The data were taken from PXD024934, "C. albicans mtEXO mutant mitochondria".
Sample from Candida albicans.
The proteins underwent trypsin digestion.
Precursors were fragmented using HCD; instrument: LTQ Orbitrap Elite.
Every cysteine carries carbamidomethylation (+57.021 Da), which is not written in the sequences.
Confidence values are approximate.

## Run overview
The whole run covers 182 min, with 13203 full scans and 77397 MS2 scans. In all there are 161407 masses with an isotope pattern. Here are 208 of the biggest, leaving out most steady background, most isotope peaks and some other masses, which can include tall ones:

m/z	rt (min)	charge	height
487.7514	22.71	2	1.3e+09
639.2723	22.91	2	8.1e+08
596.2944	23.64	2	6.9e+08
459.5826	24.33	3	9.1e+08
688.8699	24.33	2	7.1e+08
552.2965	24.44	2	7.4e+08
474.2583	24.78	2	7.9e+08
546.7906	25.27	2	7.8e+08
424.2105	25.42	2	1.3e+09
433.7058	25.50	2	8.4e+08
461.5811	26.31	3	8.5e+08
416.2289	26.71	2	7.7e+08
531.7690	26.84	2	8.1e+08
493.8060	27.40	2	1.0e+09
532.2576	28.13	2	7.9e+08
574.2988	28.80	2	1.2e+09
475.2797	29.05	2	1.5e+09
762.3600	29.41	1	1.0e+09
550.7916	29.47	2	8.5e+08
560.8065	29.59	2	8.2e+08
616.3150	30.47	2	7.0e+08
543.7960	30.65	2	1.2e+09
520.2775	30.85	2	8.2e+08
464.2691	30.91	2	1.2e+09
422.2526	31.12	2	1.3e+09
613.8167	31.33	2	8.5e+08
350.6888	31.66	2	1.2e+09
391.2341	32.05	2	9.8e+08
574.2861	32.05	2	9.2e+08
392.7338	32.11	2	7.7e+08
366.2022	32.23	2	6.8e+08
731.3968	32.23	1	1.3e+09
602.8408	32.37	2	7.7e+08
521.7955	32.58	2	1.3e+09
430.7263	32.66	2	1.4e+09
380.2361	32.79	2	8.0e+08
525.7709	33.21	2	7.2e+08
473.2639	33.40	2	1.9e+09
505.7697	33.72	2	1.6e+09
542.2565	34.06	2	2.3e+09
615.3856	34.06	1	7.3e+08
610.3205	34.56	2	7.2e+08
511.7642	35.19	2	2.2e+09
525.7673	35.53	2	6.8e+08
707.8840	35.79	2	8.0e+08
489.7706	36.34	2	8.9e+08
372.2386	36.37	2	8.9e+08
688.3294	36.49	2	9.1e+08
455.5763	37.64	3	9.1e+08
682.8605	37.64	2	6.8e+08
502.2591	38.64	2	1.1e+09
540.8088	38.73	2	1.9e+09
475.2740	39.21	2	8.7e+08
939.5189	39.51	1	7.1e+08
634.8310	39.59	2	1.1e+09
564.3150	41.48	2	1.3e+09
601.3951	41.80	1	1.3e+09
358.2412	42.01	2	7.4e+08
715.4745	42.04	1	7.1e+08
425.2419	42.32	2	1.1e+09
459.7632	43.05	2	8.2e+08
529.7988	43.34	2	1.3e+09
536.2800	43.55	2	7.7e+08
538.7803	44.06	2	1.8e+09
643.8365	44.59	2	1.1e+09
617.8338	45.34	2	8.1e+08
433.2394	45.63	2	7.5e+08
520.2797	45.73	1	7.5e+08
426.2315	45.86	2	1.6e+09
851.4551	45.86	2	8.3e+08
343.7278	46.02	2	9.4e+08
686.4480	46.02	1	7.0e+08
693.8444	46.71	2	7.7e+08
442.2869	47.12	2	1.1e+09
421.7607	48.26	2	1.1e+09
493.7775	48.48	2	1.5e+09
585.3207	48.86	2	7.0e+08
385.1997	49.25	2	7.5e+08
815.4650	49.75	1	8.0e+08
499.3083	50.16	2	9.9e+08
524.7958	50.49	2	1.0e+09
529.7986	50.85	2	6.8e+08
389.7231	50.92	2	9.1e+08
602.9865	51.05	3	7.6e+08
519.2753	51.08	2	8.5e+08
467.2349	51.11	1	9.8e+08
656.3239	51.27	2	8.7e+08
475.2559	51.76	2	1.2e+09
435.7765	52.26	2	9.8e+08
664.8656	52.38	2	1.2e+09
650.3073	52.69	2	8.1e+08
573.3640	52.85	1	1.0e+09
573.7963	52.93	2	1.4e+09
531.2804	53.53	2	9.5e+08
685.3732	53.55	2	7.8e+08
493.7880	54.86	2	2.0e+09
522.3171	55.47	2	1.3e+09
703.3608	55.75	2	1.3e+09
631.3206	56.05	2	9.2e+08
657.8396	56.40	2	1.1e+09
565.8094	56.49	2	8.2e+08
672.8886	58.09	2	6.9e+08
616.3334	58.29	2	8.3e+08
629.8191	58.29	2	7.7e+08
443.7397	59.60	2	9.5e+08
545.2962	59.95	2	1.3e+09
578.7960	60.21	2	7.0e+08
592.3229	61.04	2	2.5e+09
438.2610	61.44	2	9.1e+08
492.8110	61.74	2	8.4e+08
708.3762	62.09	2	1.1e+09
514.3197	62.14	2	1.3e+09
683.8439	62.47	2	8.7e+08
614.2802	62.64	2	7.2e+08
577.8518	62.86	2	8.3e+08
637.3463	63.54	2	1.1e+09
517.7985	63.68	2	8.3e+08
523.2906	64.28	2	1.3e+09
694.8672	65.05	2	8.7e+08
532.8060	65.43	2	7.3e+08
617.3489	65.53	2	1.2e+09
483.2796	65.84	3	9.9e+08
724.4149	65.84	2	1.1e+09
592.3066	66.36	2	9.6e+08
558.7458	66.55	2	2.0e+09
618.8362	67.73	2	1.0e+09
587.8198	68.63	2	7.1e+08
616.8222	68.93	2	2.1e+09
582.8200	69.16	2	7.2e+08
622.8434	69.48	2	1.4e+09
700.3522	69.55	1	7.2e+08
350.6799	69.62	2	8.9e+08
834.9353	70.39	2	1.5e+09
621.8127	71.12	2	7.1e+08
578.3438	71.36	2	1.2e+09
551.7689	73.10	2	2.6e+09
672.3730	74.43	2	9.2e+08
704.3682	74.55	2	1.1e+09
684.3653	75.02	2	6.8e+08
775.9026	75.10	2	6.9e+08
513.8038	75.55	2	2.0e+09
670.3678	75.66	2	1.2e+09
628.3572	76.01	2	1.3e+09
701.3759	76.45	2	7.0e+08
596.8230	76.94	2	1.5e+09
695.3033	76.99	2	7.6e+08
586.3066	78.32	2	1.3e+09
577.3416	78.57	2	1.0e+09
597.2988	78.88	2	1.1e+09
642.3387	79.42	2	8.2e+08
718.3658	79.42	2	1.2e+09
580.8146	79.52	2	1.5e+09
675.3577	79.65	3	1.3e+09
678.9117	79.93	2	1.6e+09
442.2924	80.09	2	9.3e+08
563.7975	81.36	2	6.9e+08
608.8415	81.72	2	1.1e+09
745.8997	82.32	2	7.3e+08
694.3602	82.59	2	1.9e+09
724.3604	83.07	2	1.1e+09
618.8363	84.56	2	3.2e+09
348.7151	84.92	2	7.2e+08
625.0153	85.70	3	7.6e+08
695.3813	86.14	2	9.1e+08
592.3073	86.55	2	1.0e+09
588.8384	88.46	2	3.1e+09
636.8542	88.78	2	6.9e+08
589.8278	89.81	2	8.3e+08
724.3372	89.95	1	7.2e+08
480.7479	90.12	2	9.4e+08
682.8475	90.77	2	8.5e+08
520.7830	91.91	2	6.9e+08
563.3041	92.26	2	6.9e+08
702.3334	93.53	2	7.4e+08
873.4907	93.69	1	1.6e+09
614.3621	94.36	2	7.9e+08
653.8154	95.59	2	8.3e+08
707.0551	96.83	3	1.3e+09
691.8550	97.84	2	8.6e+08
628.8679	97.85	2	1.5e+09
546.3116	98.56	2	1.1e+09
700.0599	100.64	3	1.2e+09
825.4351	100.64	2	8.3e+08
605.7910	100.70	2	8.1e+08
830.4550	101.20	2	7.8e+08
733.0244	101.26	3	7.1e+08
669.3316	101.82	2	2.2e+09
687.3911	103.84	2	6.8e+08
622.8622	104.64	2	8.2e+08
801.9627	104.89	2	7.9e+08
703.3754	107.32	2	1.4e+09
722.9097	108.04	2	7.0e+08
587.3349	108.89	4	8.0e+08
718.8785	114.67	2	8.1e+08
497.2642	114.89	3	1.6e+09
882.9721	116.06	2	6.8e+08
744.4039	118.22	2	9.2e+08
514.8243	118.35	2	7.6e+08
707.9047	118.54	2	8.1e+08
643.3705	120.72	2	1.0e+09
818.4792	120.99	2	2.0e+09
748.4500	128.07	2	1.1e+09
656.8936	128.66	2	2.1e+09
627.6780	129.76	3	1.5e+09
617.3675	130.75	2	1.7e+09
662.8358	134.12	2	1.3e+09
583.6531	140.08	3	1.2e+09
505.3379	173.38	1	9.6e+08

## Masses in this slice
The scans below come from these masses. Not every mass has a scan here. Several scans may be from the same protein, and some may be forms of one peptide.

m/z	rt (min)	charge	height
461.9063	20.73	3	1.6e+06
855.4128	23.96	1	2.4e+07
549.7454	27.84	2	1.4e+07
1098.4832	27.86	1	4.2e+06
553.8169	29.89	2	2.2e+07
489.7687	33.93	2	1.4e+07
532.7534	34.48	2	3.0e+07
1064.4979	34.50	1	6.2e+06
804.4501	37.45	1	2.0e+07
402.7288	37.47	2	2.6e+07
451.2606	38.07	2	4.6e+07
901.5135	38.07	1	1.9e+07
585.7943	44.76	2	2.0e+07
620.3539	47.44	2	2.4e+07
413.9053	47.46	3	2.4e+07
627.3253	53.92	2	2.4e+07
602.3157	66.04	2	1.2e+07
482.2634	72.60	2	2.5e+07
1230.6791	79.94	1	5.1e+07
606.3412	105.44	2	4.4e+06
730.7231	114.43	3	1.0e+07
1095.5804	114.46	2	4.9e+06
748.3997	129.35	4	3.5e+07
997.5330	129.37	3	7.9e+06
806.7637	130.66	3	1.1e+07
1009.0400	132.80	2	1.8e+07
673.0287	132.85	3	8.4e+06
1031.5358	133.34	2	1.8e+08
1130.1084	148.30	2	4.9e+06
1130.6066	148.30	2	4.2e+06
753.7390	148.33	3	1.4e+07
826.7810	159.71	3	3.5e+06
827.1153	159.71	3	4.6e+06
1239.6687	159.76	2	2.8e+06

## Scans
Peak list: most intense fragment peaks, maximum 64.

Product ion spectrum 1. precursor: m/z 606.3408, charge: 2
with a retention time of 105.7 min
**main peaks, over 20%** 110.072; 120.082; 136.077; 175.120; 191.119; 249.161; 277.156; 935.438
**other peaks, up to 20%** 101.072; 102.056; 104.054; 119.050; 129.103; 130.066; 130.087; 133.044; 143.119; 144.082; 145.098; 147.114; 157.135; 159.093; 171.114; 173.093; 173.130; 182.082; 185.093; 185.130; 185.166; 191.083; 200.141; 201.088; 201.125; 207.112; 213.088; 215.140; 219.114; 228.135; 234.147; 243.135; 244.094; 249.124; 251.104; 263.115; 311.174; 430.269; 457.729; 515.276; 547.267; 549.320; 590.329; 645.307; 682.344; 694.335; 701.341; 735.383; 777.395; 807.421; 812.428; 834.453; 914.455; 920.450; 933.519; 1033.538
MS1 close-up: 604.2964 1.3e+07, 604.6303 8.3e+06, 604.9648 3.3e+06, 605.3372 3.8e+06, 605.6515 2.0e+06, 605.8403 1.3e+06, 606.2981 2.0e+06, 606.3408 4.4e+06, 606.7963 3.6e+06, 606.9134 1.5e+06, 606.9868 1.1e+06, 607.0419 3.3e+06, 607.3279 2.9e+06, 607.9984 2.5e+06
First choice: IYVVADFGGIR with an M+2 precursor (75%)
Fragment matches:
y1+ 175.120
y5+ 549.320
y7+ 735.383
y8+ 834.453
y9+ 933.519
b2+ 277.156
a2+ 249.161
int. VA-CO 143.119
int. VA 171.114
int. GGI 228.135
F immonium 120.082
Y immonium 136.077

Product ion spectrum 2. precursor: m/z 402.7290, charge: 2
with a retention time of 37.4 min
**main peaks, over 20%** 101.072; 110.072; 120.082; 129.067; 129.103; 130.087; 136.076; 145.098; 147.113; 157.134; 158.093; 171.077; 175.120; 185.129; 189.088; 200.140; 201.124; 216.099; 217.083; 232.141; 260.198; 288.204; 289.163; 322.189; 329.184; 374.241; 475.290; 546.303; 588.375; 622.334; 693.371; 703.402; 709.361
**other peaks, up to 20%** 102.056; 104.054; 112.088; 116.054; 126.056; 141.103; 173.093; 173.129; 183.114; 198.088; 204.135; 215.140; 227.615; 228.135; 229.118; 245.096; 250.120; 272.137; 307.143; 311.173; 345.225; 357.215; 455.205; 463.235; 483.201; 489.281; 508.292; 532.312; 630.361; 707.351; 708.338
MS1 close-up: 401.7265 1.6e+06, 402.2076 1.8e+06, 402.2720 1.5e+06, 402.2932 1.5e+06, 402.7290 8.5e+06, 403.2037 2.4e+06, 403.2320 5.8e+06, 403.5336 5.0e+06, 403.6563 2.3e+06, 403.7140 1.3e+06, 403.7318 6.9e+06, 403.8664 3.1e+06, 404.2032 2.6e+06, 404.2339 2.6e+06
First choice: TDLTNLK (99%)
Fragment matches:
y1+ 147.113
y2+ 260.198
y3+ 374.241
y4+ 475.290
y5+ 588.375
y6+ 703.402
b2+ 217.083
y1-H2O+ 129.103
y1-NH3+ 130.087
y3-NH3+ 357.215
a2+ 189.088
int. LTN-H2O 311.173
int. LTN 329.184

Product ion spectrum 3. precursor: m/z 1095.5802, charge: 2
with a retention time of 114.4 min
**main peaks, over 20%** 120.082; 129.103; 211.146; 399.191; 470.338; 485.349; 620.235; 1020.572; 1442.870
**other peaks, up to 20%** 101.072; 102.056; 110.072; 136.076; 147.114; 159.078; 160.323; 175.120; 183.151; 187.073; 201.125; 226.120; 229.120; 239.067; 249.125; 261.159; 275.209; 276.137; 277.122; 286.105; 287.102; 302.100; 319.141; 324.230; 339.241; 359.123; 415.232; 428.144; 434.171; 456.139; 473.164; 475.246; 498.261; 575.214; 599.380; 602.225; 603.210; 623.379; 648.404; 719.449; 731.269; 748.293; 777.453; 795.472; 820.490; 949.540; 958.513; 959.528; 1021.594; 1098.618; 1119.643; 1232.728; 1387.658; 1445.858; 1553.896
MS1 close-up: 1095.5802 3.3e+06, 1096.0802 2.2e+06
First choice: DADGNFQPILVAETAYPIKK (99%)
Fragment matches:
y1+ 147.114
y2+ 275.209
y4+ 485.349
y5+ 648.404
y6+ 719.449
y7+ 820.490
y8+ 949.540
y9+ 1020.572
y10+ 1119.643
y11+ 1232.728
y13+ 1442.870
b2+ 187.073
b3+ 302.100
b4+ 359.123
b5+ 473.164
b6+ 620.235
b7+ 748.293
y1-H2O+ 129.103
y14-NH3+ 1553.896
y14-NH3++ 777.453
b5-NH3+ 456.139
b6-H2O+ 602.225
b6-NH3+ 603.210
b7-NH3+ 731.269
a2+ 159.078
int. PI-CO 183.151
int. PI 211.146
int. QP 226.120
int. FQ 276.137
int. DGN 287.102
int. GNF 319.141
int. PIL 324.230
int. PIK 339.241
int. DGNF 434.171
int. PILVAE 623.379
Q immonium 101.072
E immonium 102.056
F immonium 120.082
Y immonium 136.076

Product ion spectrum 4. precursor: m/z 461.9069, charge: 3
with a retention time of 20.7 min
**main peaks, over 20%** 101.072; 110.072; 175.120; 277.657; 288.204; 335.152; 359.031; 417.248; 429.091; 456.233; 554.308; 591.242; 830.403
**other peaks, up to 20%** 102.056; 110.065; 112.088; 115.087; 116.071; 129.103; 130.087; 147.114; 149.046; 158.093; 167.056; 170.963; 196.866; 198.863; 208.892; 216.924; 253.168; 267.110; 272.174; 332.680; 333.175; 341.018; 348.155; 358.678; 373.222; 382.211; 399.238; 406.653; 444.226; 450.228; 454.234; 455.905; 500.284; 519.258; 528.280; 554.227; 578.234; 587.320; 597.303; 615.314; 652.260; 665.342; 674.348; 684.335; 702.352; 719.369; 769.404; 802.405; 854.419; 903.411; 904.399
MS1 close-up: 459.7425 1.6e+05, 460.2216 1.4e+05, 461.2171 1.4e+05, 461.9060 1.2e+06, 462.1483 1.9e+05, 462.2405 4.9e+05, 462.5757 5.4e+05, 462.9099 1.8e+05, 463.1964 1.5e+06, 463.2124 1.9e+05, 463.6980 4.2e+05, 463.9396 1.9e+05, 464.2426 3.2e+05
First choice: IREESSQHELR (99%)
Fragment matches:
y1+ 175.120
y2+ 288.204
y3+ 417.248
y4+ 554.308
y4++ 277.657
y6+ 769.404
b3+ 399.238
b4+ 528.280
b5+ 615.314
b6+ 702.352
b7+ 830.403
y1-NH3+ 158.093
y5-NH3+ 665.342
y5-H2O++ 332.680
y5-NH3++ 333.175
b2-NH3+ 253.168
b3-NH3+ 382.211
b5-H2O+ 597.303
b6-H2O+ 684.335
a4+ 500.284
a5+ 587.320
a6+ 674.348
a7+ 802.405
precursor-H2O+++ 455.905
precursor-NH3+++ 456.233
int. HE 267.110
Q immonium 101.072
E immonium 102.056
H immonium 110.072
R-NH3 immonium 112.088

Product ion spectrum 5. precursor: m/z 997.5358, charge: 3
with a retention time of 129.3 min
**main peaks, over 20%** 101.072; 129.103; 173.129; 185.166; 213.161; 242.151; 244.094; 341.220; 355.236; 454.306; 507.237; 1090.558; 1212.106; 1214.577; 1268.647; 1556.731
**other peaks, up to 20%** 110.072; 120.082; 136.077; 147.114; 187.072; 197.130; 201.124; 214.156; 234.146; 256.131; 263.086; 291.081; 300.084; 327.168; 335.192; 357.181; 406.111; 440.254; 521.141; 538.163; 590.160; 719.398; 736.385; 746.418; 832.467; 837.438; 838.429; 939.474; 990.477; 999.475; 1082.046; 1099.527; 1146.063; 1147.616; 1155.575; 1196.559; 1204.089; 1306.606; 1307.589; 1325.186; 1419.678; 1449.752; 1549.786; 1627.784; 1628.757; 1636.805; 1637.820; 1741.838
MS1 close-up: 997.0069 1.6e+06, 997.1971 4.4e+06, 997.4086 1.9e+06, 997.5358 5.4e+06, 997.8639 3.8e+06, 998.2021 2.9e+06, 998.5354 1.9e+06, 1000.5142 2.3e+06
First choice: VLQLINEPSAALLAHLSNDEDRLSQDK with an M+1 precursor (90%)
Fragment matches:
y1+ 147.114
y6+ 746.418
y11+ 1306.606
y12+ 1419.678
y13+ 1556.731
y14+ 1627.784
y20++ 1090.558
y22++ 1212.106
y23++ 1268.647
y24++ 1325.186
b2+ 213.161
b3+ 341.220
b4+ 454.306
y1-H2O+ 129.103
y20-NH3++ 1082.046
y21-H2O++ 1146.063
a2+ 185.166
int. LS-CO 173.129
int. LS 201.124
int. LQ-CO 214.156
int. LQ 242.151
int. NE 244.094
int. PSA 256.131
int. PSAA 327.168
int. LQL 355.236
int. INE 357.181
int. PSAAL 440.254
Q immonium 101.072
H immonium 110.072

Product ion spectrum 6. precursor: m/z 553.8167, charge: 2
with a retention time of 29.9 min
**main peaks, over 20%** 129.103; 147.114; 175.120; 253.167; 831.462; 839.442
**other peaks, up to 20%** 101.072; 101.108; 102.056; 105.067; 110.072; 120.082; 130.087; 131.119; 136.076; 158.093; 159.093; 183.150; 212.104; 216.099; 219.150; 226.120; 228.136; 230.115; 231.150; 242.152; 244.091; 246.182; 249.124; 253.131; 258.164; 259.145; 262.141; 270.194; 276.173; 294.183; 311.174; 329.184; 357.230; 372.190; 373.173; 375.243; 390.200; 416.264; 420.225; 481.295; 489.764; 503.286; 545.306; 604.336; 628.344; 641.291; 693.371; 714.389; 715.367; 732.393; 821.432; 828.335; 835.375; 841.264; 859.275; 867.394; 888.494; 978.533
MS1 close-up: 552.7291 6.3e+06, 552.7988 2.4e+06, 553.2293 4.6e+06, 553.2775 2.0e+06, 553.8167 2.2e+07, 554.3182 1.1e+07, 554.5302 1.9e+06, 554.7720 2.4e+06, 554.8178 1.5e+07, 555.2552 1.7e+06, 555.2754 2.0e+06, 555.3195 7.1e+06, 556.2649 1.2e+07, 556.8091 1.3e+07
First choice: KFVQTLQDK (99%)
Fragment matches:
y1+ 147.114
y2+ 262.141
y3+ 390.200
y4+ 503.286
y5+ 604.336
y6+ 732.393
y7+ 831.462
y8+ 978.533
y8++ 489.764
b2+ 276.173
b3+ 375.243
y1-H2O+ 129.103
y1-NH3+ 130.087
y3-H2O+ 372.190
y3-NH3+ 373.173
y6-H2O+ 714.389
y6-NH3+ 715.367
b2-H2O+ 258.164
b2-NH3+ 259.145
b3-H2O+ 357.230
a1+ 101.108
precursor-NH3++ 545.306
int. VQT-H2O 311.174
int. VQT 329.184
Q immonium 101.072
F immonium 120.082
Looks chimeric with: LRPNPDQIR [z=2] - y1+ 175.120, b2+ 270.194, y3+ 416.264, b4+ 481.295, y5+ 628.344, b6+ 693.371, b7+ 821.432, y7+ 839.442

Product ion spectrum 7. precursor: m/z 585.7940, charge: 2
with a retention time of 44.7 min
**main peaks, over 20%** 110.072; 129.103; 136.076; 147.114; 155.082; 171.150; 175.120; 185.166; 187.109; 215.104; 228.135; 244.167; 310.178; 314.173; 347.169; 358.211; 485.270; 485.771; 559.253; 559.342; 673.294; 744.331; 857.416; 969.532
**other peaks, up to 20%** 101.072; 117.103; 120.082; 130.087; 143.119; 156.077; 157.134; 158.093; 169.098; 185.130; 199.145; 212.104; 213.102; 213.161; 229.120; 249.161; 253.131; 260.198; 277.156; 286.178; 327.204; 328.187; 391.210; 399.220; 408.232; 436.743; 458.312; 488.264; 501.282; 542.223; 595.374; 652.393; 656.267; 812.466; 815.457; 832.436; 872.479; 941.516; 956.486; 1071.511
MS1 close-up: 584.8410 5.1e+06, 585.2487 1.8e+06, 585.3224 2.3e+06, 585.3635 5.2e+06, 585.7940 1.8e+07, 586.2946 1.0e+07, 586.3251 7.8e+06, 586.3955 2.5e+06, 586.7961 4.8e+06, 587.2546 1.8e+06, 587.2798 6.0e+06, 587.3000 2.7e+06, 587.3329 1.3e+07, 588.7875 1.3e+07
First choice: VDVIANPDGDR (99%)
Fragment matches:
y1+ 175.120
y3+ 347.169
y5+ 559.253
y6+ 673.294
y7+ 744.331
y8+ 857.416
y9+ 956.486
y10+ 1071.511
b2+ 215.104
b3+ 314.173
y1-NH3+ 158.093
y5-NH3+ 542.223
y6-NH3+ 656.267
a2+ 187.109
a3+ 286.178
int. DVI 328.187

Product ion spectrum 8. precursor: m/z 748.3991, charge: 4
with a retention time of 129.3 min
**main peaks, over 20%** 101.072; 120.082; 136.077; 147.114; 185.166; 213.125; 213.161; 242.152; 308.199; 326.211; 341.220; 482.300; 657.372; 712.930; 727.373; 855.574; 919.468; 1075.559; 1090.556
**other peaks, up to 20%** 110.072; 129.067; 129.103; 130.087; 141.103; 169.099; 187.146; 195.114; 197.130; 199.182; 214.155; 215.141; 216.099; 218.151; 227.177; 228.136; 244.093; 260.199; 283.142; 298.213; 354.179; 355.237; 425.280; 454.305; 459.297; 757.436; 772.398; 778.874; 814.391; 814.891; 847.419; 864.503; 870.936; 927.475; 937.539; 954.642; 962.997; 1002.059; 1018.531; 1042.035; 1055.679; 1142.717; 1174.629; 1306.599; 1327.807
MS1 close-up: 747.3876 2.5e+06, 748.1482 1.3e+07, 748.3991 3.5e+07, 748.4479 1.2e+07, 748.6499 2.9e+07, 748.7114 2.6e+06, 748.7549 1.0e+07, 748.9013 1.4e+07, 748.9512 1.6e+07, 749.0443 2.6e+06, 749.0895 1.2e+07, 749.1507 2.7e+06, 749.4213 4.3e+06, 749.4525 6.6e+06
First choice: VLQLINEPSAALLAHLSNDEDRLSQDK with an M+1 precursor (85%)
Fragment matches:
y1+ 147.114
y11+ 1306.599
y13++ 778.874
y14++ 814.391
y15++ 870.936
y16++ 927.475
y17++ 962.997
y19++ 1042.035
y20++ 1090.556
y20+++ 727.373
b2+ 213.161
b3+ 341.220
b4+ 454.305
y1-H2O+ 129.103
y1-NH3+ 130.087
a2+ 185.166
int. ALL 298.213
int. LQL 355.237
Q immonium 101.072
H immonium 110.072
y14++ M+1 814.891

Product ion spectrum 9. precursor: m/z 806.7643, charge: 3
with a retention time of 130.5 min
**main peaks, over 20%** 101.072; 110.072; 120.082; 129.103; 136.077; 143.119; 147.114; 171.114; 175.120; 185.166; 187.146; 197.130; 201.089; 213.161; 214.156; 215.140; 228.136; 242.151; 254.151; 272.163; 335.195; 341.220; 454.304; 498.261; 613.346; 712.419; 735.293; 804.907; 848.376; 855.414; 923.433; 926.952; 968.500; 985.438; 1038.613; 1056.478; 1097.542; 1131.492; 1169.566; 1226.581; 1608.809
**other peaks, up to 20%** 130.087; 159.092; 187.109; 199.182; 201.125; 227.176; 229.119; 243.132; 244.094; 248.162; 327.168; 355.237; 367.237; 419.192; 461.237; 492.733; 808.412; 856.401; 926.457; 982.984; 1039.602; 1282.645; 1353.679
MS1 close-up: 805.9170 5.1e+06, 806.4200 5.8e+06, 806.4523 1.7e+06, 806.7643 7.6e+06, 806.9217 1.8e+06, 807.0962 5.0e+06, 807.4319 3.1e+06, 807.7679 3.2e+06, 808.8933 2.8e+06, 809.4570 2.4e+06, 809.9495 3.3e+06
First choice: VLQLINEPSAALLAHLSNDEDR (99%)
Fragment matches:
y1+ 175.120
y3+ 419.192
y6+ 735.293
y7+ 848.376
y8+ 985.438
y9+ 1056.478
y10+ 1169.566
y11+ 1282.645
y12+ 1353.679
y15+ 1608.809
y15++ 804.907
y17++ 926.457
y18++ 982.984
b2+ 213.161
b3+ 341.220
b4+ 454.304
a2+ 185.166
int. PSAA 327.168
int. LQL 355.237
Q immonium 101.072
H immonium 110.072
y17++ M+1 926.952
Looks chimeric with: GLTLEEIDELYSTK [z=2] - y1+ 147.114, b2+ 171.114, y2+ 248.162, b3+ 272.163, y3+ 335.195, y4+ 498.261, y7+ 855.414, y8+ 968.500, y9+ 1097.542, y10+ 1226.581

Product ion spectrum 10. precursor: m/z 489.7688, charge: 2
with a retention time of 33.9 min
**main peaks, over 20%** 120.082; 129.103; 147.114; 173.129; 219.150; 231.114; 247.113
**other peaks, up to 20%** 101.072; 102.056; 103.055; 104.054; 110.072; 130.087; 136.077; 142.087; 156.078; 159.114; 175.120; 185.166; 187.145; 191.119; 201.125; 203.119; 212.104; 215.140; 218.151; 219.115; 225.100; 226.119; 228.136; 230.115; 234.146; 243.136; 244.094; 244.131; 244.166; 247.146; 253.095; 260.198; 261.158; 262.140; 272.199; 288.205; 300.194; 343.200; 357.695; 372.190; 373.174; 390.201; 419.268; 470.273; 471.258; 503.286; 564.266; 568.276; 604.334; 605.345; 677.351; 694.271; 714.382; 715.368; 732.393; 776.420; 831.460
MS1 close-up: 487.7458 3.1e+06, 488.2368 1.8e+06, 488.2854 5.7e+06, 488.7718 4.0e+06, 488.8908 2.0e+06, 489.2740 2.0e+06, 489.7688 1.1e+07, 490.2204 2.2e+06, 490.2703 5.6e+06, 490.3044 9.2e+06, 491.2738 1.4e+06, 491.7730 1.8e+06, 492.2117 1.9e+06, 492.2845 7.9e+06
Compared with scan 6, the neutral mass is about 128.10 Da lighter. Recurring here: scan 6's y1+, y2+, y3+, y4+, y5+, y6+ and y7+. Shifted by that mass: scan 6's b3+ to 247.146 (b2+ here).
First choice: FVQTLQDK (99%)
Fragment matches:
y1+ 147.114
y2+ 262.140
y3+ 390.201
y4+ 503.286
y5+ 604.334
y6+ 732.393
y7+ 831.460
b2+ 247.146
y1-H2O+ 129.103
y1-NH3+ 130.087
y2-H2O+ 244.131
y3-H2O+ 372.190
y3-NH3+ 373.174
y6-H2O+ 714.382
y6-NH3+ 715.368
y6-H2O++ 357.695
a2+ 219.150
int. TL-CO 187.145
int. QT-H2O 212.104
int. TL 215.140
int. VQ 228.136
int. QT 230.115
int. QD 244.094
int. QTL 343.200
int. QTLQ 471.258
Q immonium 101.072
F immonium 120.082

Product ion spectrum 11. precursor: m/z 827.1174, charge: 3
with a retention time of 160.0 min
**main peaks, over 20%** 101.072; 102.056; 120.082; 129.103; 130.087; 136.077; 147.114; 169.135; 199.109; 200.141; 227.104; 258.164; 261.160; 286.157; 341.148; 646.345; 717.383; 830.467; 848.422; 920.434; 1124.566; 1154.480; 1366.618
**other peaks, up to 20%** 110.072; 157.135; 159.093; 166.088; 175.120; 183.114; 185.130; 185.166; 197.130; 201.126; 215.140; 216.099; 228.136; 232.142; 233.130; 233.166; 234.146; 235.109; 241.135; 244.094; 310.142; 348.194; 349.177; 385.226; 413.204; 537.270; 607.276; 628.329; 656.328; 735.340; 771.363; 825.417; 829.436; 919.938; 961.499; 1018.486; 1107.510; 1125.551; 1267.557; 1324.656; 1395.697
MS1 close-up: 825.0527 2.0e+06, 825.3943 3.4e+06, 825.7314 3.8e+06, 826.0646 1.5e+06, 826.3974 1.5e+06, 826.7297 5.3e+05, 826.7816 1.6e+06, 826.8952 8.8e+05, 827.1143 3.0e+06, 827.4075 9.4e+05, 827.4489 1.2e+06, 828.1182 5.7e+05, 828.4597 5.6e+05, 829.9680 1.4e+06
First choice: LASNISFLFPETTNIIAPSLDSK with an M+1 precursor (85%)
Fragment matches:
y1+ 147.114
y2+ 234.146
y3+ 349.177
y6+ 646.345
y7+ 717.383
y8+ 830.467
b2+ 185.130
y1-H2O+ 129.103
y1-NH3+ 130.087
y3-H2O++ 166.088
y6-H2O+ 628.329
a2+ 157.135
int. ISF 348.194
int. PSLD 413.204
int. PETTNI 656.328
E immonium 102.056
F immonium 120.082

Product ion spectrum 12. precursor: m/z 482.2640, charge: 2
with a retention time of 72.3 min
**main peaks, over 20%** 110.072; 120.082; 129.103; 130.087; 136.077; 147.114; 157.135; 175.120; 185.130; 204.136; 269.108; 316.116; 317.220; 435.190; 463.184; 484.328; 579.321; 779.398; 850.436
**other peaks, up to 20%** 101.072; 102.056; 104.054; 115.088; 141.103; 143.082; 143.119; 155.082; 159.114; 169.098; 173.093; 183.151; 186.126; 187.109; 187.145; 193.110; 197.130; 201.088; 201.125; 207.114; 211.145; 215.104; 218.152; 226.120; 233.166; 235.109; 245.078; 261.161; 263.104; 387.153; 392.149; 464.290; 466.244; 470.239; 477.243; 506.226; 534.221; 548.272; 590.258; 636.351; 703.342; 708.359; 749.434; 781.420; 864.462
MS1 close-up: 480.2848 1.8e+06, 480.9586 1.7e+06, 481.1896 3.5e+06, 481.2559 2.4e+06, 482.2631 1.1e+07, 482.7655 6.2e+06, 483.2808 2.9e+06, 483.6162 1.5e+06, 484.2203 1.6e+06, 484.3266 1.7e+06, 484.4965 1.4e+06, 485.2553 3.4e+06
First choice: LAAEDFIGK (99%)
Fragment matches:
y1+ 147.114
y2+ 204.136
y3+ 317.220
y4+ 464.290
y5+ 579.321
y6+ 708.359
y7+ 779.398
y8+ 850.436
b2+ 185.130
y1-H2O+ 129.103
y1-NH3+ 130.087
y2-H2O+ 186.126
y2-NH3+ 187.109
a2+ 157.135
int. AA-CO 115.088
int. AA 143.082
int. AE-CO 173.093
int. AE 201.088
int. FI-CO 233.166
int. DF-CO 235.109
int. ED 245.078
int. FI 261.161
int. DF 263.104
int. AED 316.116
int. AAED 387.153
int. EDF 392.149
int. AEDF 463.184
E immonium 102.056
F immonium 120.082

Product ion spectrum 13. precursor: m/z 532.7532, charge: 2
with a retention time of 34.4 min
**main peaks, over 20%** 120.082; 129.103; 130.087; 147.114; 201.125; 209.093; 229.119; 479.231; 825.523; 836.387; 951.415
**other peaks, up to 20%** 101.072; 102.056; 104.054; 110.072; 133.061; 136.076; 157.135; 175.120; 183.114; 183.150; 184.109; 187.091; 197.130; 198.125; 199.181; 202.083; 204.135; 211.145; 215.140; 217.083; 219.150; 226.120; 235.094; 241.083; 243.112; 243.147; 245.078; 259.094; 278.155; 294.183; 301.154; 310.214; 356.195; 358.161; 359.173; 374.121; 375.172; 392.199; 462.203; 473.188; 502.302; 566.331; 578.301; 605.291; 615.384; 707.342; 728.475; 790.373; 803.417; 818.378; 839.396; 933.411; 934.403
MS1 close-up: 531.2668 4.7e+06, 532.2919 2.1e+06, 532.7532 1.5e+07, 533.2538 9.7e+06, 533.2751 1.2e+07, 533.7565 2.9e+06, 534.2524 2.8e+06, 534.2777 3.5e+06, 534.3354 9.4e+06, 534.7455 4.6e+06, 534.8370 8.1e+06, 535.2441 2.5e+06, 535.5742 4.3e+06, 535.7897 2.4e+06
First choice: IDEEVSNMK (99%)
Fragment matches:
y1+ 147.114
y2+ 278.155
y3+ 392.199
y4+ 479.231
y5+ 578.301
y6+ 707.342
y7+ 836.387
y8+ 951.415
b2+ 229.119
b3+ 358.161
y1-H2O+ 129.103
y1-NH3+ 130.087
y3-NH3+ 375.172
y4-NH3+ 462.203
y7-H2O+ 818.378
y8-H2O+ 933.411
a2+ 201.125
int. VSN 301.154
int. DEE 374.121
int. DEEV 473.188
E immonium 102.056
M immonium 104.054

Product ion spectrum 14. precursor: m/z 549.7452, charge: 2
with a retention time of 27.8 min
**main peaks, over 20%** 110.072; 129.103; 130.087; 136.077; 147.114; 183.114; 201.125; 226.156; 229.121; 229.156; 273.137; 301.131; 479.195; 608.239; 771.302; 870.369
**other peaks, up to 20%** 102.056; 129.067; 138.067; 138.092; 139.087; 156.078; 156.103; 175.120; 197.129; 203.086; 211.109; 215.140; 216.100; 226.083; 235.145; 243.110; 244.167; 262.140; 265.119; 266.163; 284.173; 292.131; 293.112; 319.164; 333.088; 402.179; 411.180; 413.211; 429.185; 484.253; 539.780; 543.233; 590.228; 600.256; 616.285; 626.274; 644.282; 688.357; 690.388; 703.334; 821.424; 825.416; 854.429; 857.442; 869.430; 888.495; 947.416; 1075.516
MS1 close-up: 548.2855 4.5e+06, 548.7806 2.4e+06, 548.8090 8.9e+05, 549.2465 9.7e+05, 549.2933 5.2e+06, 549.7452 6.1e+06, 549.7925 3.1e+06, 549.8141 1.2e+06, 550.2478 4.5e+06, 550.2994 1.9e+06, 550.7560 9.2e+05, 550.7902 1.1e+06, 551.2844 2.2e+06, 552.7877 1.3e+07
First choice: EVVYECGDK (99%)
Fragment matches:
y1+ 147.114
y2+ 262.140
y3+ 319.164
y4+ 479.195
y5+ 608.239
y6+ 771.302
y7+ 870.369
b2+ 229.121
y1-H2O+ 129.103
y1-NH3+ 130.087
y5-H2O+ 590.228
b2-H2O+ 211.109
a1+ 102.056
a2+ 201.125
int. CGD 333.088
Y immonium 136.077

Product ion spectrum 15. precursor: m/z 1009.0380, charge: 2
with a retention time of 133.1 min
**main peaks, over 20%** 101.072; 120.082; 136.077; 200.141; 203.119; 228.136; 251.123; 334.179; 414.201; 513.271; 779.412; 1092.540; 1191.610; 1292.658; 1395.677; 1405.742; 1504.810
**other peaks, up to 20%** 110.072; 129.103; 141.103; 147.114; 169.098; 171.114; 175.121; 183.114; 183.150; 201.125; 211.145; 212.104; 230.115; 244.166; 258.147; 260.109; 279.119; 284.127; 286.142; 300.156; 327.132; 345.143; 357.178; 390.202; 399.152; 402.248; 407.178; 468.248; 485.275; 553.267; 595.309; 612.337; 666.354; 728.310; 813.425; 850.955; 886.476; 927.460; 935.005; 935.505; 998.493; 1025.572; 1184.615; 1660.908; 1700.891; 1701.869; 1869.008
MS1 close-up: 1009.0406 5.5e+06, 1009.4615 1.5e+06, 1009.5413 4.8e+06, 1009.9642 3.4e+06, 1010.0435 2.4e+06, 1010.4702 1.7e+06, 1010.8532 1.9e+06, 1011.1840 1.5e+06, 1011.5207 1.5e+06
First choice: NIEGVVLTVPTDFTEVQR (99%)
Fragment matches:
y1+ 175.121
y3+ 402.248
y6+ 779.412
y9+ 1092.540
y10+ 1191.610
y11+ 1292.658
y12+ 1405.742
y13+ 1504.810
y15+ 1660.908
b2+ 228.136
b3+ 357.178
b4+ 414.201
b5+ 513.271
b6+ 612.337
y16-H2O++ 886.476
b6-NH3+ 595.309
a2+ 200.141
a5+ 485.275
int. TV-H2O 183.114
int. TV 201.125
int. EGV 286.142
int. IEG 300.156
Q immonium 101.072
F immonium 120.082
Looks chimeric with: FMQTDPNWANFLYNEK [z=2] - y1+ 147.114, b2+ 279.119, y3+ 390.202, b3+ 407.178, y4+ 553.267, y5+ 666.354, y6+ 813.425, y7+ 927.460, y11+ 1395.677

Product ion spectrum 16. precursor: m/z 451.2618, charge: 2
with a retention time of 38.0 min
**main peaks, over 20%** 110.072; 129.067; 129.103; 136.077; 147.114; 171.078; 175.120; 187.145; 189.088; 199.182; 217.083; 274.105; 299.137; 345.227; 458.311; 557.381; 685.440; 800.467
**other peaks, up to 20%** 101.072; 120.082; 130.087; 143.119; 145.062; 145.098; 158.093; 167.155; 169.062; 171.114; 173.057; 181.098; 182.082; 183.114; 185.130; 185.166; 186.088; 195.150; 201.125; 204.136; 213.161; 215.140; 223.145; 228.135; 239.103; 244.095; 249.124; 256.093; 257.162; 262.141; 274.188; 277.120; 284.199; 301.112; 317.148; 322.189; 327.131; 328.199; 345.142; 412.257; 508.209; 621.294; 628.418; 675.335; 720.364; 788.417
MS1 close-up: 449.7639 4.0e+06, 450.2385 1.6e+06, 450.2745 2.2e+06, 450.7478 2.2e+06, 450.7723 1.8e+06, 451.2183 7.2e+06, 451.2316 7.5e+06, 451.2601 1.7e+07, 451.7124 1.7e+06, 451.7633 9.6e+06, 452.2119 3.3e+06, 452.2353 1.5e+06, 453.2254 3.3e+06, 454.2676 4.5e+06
First choice: TDGAVIAVR (99%)
Fragment matches:
y1+ 175.120
y2+ 274.188
y3+ 345.227
y4+ 458.311
y5+ 557.381
y6+ 628.418
y7+ 685.440
y8+ 800.467
b2+ 217.083
b3+ 274.105
b4+ 345.142
y1-NH3+ 158.093
y2-NH3+ 257.162
y3-NH3+ 328.199
b3-H2O+ 256.093
b4-H2O+ 327.131
a2+ 189.088
a4+ 317.148
int. GA-CO 101.072
int. GA 129.067
int. AV-CO 143.119
int. DG-CO 145.062
int. AV 171.114
int. DG 173.057
int. IA 185.130
int. VI-CO 185.166
int. VI 213.161
int. GAV 228.135
int. DGA 244.095
int. AVI 284.199

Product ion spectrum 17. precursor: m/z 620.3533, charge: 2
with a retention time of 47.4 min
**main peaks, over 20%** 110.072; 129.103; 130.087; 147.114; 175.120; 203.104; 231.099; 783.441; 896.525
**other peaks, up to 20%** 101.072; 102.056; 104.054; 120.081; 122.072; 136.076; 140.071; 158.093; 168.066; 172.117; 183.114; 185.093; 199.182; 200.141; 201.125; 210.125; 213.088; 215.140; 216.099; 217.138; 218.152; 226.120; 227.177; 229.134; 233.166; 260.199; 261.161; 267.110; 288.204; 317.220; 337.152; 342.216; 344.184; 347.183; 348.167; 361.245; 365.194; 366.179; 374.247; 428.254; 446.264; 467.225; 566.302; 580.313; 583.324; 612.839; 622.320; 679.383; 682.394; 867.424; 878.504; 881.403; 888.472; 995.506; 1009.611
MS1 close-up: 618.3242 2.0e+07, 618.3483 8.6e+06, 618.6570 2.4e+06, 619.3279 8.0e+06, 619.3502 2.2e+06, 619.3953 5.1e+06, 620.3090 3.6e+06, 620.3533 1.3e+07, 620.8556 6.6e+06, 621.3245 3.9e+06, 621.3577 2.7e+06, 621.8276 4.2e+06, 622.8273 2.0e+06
First choice: TEILTVHEVAK (99%)
Fragment matches:
y1+ 147.114
y2+ 218.152
y3+ 317.220
y4+ 446.264
y5+ 583.324
y6+ 682.394
y7+ 783.441
y8+ 896.525
y9+ 1009.611
b2+ 231.099
b3+ 344.184
y1-H2O+ 129.103
y1-NH3+ 130.087
y2-H2O+ 200.141
y2-NH3+ 201.125
y4-H2O+ 428.254
y5-NH3+ 566.302
b2-H2O+ 213.088
a2+ 203.104
int. IL-CO 199.182
int. LT 215.140
int. IL 227.177
int. HE 267.110
int. VHE-H2O 348.167
int. VHE 366.179
int. TVHE 467.225
E immonium 102.056
H immonium 110.072

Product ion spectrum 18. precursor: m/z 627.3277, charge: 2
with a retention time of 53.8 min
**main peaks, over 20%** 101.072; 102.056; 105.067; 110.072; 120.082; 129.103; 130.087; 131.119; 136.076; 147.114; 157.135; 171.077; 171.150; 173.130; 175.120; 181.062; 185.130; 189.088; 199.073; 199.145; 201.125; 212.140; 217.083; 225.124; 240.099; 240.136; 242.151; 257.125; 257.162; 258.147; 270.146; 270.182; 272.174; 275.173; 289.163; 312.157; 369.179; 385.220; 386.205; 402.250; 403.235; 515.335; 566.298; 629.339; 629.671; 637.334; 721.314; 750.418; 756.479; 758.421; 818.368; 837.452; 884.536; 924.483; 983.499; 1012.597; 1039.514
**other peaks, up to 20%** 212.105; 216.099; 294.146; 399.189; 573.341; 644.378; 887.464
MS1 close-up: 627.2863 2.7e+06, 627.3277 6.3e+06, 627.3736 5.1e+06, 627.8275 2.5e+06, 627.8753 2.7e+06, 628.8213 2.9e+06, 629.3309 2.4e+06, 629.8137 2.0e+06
First choice: ESLSSIAYQQK (99%)
Fragment matches:
y1+ 147.114
y2+ 275.173
y3+ 403.235
y4+ 566.298
y5+ 637.334
y6+ 750.418
y7+ 837.452
y8+ 924.483
b2+ 217.083
y1-H2O+ 129.103
y1-NH3+ 130.087
y2-H2O+ 257.162
y2-NH3+ 258.147
y3-H2O+ 385.220
y3-NH3+ 386.205
b2-H2O+ 199.073
b3-H2O+ 312.157
b4-H2O+ 399.189
a1+ 102.056
a2+ 189.088
Q immonium 101.072
Y immonium 136.076
Looks chimeric with: LQQQQLIINR [z=2] - y1+ 175.120, b2+ 242.151, y2+ 289.163, y3+ 402.250, y4+ 515.335, y6+ 756.479, y7+ 884.536, y8+ 1012.597

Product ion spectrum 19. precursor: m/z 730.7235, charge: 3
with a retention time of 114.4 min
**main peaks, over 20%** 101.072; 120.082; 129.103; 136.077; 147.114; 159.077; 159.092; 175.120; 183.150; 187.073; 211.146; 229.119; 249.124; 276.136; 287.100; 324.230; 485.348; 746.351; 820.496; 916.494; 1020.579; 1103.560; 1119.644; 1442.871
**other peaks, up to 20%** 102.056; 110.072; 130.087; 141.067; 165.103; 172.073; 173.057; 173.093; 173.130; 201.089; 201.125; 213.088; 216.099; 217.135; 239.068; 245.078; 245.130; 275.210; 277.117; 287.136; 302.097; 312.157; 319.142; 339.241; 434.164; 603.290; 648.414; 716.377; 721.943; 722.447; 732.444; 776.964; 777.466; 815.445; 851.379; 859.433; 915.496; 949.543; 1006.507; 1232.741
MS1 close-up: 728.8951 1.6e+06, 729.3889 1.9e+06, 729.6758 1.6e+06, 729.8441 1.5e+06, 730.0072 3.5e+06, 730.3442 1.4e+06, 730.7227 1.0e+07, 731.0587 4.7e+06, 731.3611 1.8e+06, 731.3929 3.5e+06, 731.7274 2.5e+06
The same neutral mass as scan 3, at another charge and at about the same time. Shared peaks include scan 3's y4+, y5+, y7+, y8+, y9+, y10+, y11+ and y13+.
First choice: DADGNFQPILVAETAYPIKK (99%)
Fragment matches:
y1+ 147.114
y2+ 275.210
y4+ 485.348
y5+ 648.414
y7+ 820.496
y8+ 949.543
y9+ 1020.579
y10+ 1119.644
y11+ 1232.741
y13+ 1442.871
y13++ 721.943
b2+ 187.073
b3+ 302.097
y1-H2O+ 129.103
y1-NH3+ 130.087
y14-H2O++ 776.964
a2+ 159.077
int. GN 172.073
int. DG 173.057
int. TA 173.093
int. PI-CO 183.150
int. AE 201.089
int. PI 211.146
int. FQ 276.136
int. DGN 287.100
int. GNF 319.142
int. PIL 324.230
int. PIK 339.241
Q immonium 101.072
E immonium 102.056
F immonium 120.082
Y immonium 136.077
y13++ M+1 722.447
y14-H2O++ M+1 777.466

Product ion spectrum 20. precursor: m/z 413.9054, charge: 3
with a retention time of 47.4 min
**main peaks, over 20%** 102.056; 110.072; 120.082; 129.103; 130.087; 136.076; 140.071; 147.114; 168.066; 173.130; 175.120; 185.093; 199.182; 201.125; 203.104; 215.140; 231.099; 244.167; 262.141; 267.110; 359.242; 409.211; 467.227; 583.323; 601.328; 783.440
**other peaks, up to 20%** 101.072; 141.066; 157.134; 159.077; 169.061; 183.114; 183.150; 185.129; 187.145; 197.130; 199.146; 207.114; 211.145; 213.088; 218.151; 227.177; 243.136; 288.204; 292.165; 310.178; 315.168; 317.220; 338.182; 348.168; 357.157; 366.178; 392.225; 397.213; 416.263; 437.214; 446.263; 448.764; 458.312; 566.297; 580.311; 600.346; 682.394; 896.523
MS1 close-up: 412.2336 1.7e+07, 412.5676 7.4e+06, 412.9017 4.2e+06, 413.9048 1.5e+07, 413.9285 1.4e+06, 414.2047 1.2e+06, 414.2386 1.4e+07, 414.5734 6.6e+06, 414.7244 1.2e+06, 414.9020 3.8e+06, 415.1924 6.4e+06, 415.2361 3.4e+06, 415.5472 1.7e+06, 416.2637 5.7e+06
Same neutral mass as scan 17, at another charge and at about the same time. Shared peaks include scan 17's y1+, y2+, y3+, y4+, y5+, y6+, y7+ and y8+.
First choice: TEILTVHEVAK (99%)
Fragment matches:
y1+ 147.114
y2+ 218.151
y3+ 317.220
y4+ 446.263
y5+ 583.323
y5++ 292.165
y6+ 682.394
y7+ 783.440
y7++ 392.225
y8+ 896.523
y8++ 448.764
b2+ 231.099
y1-H2O+ 129.103
y1-NH3+ 130.087
y2-NH3+ 201.125
y5-NH3+ 566.297
b2-H2O+ 213.088
a2+ 203.104
int. TVH 338.182
int. VHE-H2O 348.168
int. VHE 366.178
int. HEVA 437.214
int. TVHE 467.227
E immonium 102.056
H immonium 110.072

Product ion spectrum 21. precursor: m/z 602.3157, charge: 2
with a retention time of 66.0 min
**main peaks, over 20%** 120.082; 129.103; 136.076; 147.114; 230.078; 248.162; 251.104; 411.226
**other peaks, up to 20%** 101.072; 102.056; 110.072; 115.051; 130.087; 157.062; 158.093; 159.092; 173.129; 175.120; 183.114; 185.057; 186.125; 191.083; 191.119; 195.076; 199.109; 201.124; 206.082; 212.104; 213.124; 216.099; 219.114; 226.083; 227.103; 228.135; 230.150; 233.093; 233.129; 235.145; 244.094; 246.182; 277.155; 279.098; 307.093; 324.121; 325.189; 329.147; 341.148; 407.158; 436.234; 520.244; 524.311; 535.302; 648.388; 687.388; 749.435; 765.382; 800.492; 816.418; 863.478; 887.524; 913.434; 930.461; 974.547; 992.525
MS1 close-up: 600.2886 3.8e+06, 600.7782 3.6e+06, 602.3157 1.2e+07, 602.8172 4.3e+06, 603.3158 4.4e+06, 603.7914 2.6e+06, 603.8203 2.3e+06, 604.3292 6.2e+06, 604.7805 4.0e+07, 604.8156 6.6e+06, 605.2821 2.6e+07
First choice: NPENTIVNFR (99%)
Fragment matches:
y1+ 175.120
y3+ 436.234
y4+ 535.302
y5+ 648.388
y6+ 749.435
y7+ 863.478
y8+ 992.525
b2+ 212.104
b3+ 341.148
y1-NH3+ 158.093
b2-NH3+ 195.076
b3-NH3+ 324.121
E immonium 102.056
F immonium 120.082

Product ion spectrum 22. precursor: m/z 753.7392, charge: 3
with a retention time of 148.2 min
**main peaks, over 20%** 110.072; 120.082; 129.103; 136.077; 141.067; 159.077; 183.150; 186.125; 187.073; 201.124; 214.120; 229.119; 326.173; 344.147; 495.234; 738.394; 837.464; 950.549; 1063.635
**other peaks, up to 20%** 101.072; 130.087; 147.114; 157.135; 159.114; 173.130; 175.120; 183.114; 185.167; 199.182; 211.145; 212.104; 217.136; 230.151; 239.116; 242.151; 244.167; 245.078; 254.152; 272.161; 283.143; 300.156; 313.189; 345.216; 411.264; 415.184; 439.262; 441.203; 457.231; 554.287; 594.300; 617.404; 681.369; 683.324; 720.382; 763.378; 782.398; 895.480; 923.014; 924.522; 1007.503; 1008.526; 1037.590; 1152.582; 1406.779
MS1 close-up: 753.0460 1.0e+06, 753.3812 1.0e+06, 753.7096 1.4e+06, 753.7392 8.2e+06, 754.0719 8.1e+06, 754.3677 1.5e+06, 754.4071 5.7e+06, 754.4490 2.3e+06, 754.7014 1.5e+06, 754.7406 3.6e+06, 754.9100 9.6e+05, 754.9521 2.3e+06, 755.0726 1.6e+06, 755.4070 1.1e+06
First choice: ADLDPLDIDEVLLVGGAAHTPK (99%)
Fragment matches:
y1+ 147.114
y2+ 244.167
y3+ 345.216
y7+ 681.369
y8+ 738.394
y9+ 837.464
y10+ 950.549
y11+ 1063.635
y14+ 1406.779
y18++ 923.014
b2+ 187.073
b3+ 300.156
b4+ 415.184
b20++ 1008.526
y1-H2O+ 129.103
y1-NH3+ 130.087
y8-H2O+ 720.382
a2+ 159.077
a3+ 272.161
int. VGG 214.120
int. LDP 326.173
int. DLD 344.147
int. LDPL 439.262
int. DLDP 441.203
int. LDID 457.231
int. PLDID 554.287
H immonium 110.072

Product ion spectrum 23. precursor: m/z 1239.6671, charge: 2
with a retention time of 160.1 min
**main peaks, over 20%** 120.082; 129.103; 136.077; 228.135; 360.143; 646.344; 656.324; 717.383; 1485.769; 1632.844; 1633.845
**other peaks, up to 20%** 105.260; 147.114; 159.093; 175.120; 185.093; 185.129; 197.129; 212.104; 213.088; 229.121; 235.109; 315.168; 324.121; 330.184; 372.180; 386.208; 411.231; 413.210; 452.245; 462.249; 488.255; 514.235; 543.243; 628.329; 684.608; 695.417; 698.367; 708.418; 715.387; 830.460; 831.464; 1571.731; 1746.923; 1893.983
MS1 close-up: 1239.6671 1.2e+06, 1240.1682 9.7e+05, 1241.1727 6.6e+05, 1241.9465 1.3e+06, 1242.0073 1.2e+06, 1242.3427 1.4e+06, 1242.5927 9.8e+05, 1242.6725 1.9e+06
First choice: LASNISFLFPETTNIIAPSLDSK (90%)
Fragment matches:
y1+ 147.114
y4+ 462.249
y6+ 646.344
y7+ 717.383
y8+ 830.460
y14+ 1485.769
y15+ 1632.844
b2+ 185.129
b4+ 386.208
y1-H2O+ 129.103
y6-H2O+ 628.329
b7-H2O+ 715.387
int. SNI 315.168
int. PETTN 543.243
int. PETTNI 656.324
F immonium 120.082
y15+ M+1 1633.845

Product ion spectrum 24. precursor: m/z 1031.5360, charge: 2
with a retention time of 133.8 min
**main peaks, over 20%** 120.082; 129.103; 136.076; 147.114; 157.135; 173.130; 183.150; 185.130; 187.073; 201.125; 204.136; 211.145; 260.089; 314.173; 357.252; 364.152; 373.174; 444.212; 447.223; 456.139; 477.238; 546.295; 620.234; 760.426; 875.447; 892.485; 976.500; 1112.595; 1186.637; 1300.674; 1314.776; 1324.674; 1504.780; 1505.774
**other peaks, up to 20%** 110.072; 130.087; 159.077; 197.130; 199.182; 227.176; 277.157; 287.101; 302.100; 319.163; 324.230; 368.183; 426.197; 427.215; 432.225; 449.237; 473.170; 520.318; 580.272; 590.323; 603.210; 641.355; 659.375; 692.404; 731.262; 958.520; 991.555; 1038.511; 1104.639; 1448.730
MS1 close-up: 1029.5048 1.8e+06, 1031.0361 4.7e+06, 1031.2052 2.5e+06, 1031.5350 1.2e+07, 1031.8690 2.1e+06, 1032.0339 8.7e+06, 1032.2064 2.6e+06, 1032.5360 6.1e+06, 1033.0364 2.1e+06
Relative to scan 3, the neutral mass is about 128.09 Da lighter. The peaks in common include scan 3's b2+, b3+, b5+, b6+ and y1+. Moved by the same mass: scan 3's y4+ to 357.252 (y3+ here), y5+ to 520.318 (y4+ here), y7+ to 692.404 (y6+ here), y9+ to 892.485 (y8+ here), y10+ to 991.555 (y9+ here).
First choice: DADGNFQPILVAETAYPIK (99%)
Fragment matches:
y1+ 147.114
y3+ 357.252
y4+ 520.318
y6+ 692.404
y8+ 892.485
y9+ 991.555
y10+ 1104.639
y12+ 1314.776
b2+ 187.073
b3+ 302.100
b5+ 473.170
b6+ 620.234
y1-H2O+ 129.103
y1-NH3+ 130.087
b5-NH3+ 456.139
b6-NH3+ 603.210
b7-NH3+ 731.262
a2+ 159.077
int. DGN 287.101
int. PIL 324.230
int. AETA 373.174
F immonium 120.082
Y immonium 136.076

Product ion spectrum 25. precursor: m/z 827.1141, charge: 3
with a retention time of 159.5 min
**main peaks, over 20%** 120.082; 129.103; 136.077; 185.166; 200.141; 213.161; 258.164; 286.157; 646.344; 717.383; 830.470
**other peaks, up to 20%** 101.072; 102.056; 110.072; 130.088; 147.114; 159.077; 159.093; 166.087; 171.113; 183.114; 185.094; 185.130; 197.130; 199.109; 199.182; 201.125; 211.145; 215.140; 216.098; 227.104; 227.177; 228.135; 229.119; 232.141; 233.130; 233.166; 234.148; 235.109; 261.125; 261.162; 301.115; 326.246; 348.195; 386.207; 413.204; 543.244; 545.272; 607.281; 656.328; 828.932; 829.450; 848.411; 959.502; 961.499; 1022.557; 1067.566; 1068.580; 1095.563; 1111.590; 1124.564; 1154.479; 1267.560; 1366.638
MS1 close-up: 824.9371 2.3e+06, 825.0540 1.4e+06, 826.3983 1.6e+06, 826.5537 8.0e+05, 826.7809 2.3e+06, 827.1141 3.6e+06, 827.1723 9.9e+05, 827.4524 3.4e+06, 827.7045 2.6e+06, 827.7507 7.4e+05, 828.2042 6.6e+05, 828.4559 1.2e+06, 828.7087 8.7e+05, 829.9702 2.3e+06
First choice: LASNISFLFPETTNIIAPSLDSK with an M+1 precursor (90%)
Fragment matches:
y1+ 147.114
y2+ 234.148
y6+ 646.344
y7+ 717.383
y8+ 830.470
b2+ 185.130
b4+ 386.207
y1-H2O+ 129.103
y1-NH3+ 130.088
y3-H2O++ 166.087
b8-NH3+ 829.450
int. ISF 348.195
int. PSLD 413.204
int. PETTN 543.244
int. PETTNI 656.328
E immonium 102.056
F immonium 120.082

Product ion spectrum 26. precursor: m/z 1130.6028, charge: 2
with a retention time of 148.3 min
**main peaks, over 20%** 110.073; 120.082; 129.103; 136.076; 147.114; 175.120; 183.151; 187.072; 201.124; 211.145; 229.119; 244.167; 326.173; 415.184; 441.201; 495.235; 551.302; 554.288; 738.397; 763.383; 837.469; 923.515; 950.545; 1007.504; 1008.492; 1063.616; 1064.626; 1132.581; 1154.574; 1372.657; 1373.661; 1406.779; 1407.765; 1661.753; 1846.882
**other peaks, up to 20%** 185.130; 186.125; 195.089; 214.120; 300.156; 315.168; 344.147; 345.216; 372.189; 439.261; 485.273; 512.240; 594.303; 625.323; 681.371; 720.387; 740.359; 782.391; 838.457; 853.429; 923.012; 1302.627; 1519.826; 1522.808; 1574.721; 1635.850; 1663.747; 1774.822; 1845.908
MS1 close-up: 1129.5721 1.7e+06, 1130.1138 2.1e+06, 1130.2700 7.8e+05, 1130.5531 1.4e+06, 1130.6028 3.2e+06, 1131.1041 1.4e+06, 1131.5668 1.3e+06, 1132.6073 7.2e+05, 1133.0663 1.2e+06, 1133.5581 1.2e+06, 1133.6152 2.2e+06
First choice: ADLDPLDIDEVLLVGGAAHTPK with an M+1 precursor (99%)
Fragment matches:
y1+ 147.114
y2+ 244.167
y3+ 345.216
y7+ 681.371
y8+ 738.397
y9+ 837.469
y10+ 950.545
y11+ 1063.616
y14+ 1406.779
y18++ 923.012
b2+ 187.072
b3+ 300.156
b4+ 415.184
b5+ 512.240
b6+ 625.323
b7+ 740.359
b8+ 853.429
b16+ 1635.850
y1-H2O+ 129.103
y8-H2O+ 720.387
int. VGG 214.120
int. LDP 326.173
int. DLD 344.147
int. LDPL 439.261
int. DLDP 441.201
int. PLDID 554.288
H immonium 110.073
y18++ M+1 923.515
y11+ M+1 1064.626

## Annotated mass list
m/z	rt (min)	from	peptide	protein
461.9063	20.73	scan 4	IREESSQHELR	Protein FMP32, mitochondrial (Q5AIB4)
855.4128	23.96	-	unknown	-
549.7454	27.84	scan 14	EVVYECGDK	SSZ1
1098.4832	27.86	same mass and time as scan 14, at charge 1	EVVYECGDK	SSZ1
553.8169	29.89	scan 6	KFVQTLQDK	Protein FMP32, mitochondrial (Q5AIB4)
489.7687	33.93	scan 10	FVQTLQDK	Protein FMP32, mitochondrial (Q5AIB4)
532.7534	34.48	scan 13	IDEEVSNMK	Protein FMP32, mitochondrial (Q5AIB4)
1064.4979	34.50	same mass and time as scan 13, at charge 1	IDEEVSNMK	Protein FMP32, mitochondrial (Q5AIB4)
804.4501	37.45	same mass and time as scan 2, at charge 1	TDLTNLK	Protein FMP32, mitochondrial (Q5AIB4)
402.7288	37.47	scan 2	TDLTNLK	Protein FMP32, mitochondrial (Q5AIB4)
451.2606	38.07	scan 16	TDGAVIAVR	SSZ1
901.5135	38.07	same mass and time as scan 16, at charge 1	TDGAVIAVR	SSZ1
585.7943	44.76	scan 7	VDVIANPDGDR	SSZ1
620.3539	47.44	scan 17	TEILTVHEVAK	SSZ1
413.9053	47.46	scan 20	TEILTVHEVAK	SSZ1
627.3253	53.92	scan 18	ESLSSIAYQQK	Protein FMP32, mitochondrial (Q5AIB4)
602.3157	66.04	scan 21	NPENTIVNFR	SSZ1
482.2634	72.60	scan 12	LAAEDFIGK	SSZ1
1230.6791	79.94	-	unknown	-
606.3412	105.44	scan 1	IYVVADFGGIR with an M+2 precursor (uncertain)	SSZ1, if the peptide is right
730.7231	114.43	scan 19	DADGNFQPILVAETAYPIKK	SSZ1
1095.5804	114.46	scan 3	DADGNFQPILVAETAYPIKK	SSZ1
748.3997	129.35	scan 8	VLQLINEPSAALLAHLSNDEDRLSQDK with an M+1 precursor	SSZ1
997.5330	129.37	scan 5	VLQLINEPSAALLAHLSNDEDRLSQDK with an M+1 precursor	SSZ1
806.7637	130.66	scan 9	VLQLINEPSAALLAHLSNDEDR	SSZ1
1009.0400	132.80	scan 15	NIEGVVLTVPTDFTEVQR	SSZ1
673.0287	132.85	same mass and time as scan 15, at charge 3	NIEGVVLTVPTDFTEVQR	SSZ1
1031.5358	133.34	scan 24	DADGNFQPILVAETAYPIK	SSZ1
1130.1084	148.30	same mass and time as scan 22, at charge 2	ADLDPLDIDEVLLVGGAAHTPK	SSZ1
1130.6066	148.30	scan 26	ADLDPLDIDEVLLVGGAAHTPK with an M+1 precursor	SSZ1
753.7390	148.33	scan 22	ADLDPLDIDEVLLVGGAAHTPK	SSZ1
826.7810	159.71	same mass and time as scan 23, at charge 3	LASNISFLFPETTNIIAPSLDSK	SSZ1
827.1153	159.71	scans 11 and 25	LASNISFLFPETTNIIAPSLDSK with an M+1 precursor	SSZ1
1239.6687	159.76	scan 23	LASNISFLFPETTNIIAPSLDSK	SSZ1

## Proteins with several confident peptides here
- Scans 2, 4, 6, 10, 13 and 18: 6 peptides of Protein FMP32, mitochondrial (CAALFM_C102500WA, Q5AIB4). These scans cover residues 36-44, 78-88, 118-124, 149-159 and 167-175 of its 208 residues.
- Scans 3, 5, 7, 8, 9, 11, 12, 14, 15, 16, 17, 19, 20, 21, 22, 23, 24, 25 and 26: 13 peptides of Ssz1p (SSZ1, Q5A678). These scans cover residues 24-34, 60-69, 106-116, 124-150, 164-190, 202-210, 321-365, 414-433 and 484-492 of its 540 residues. Scan 1 may belong here too.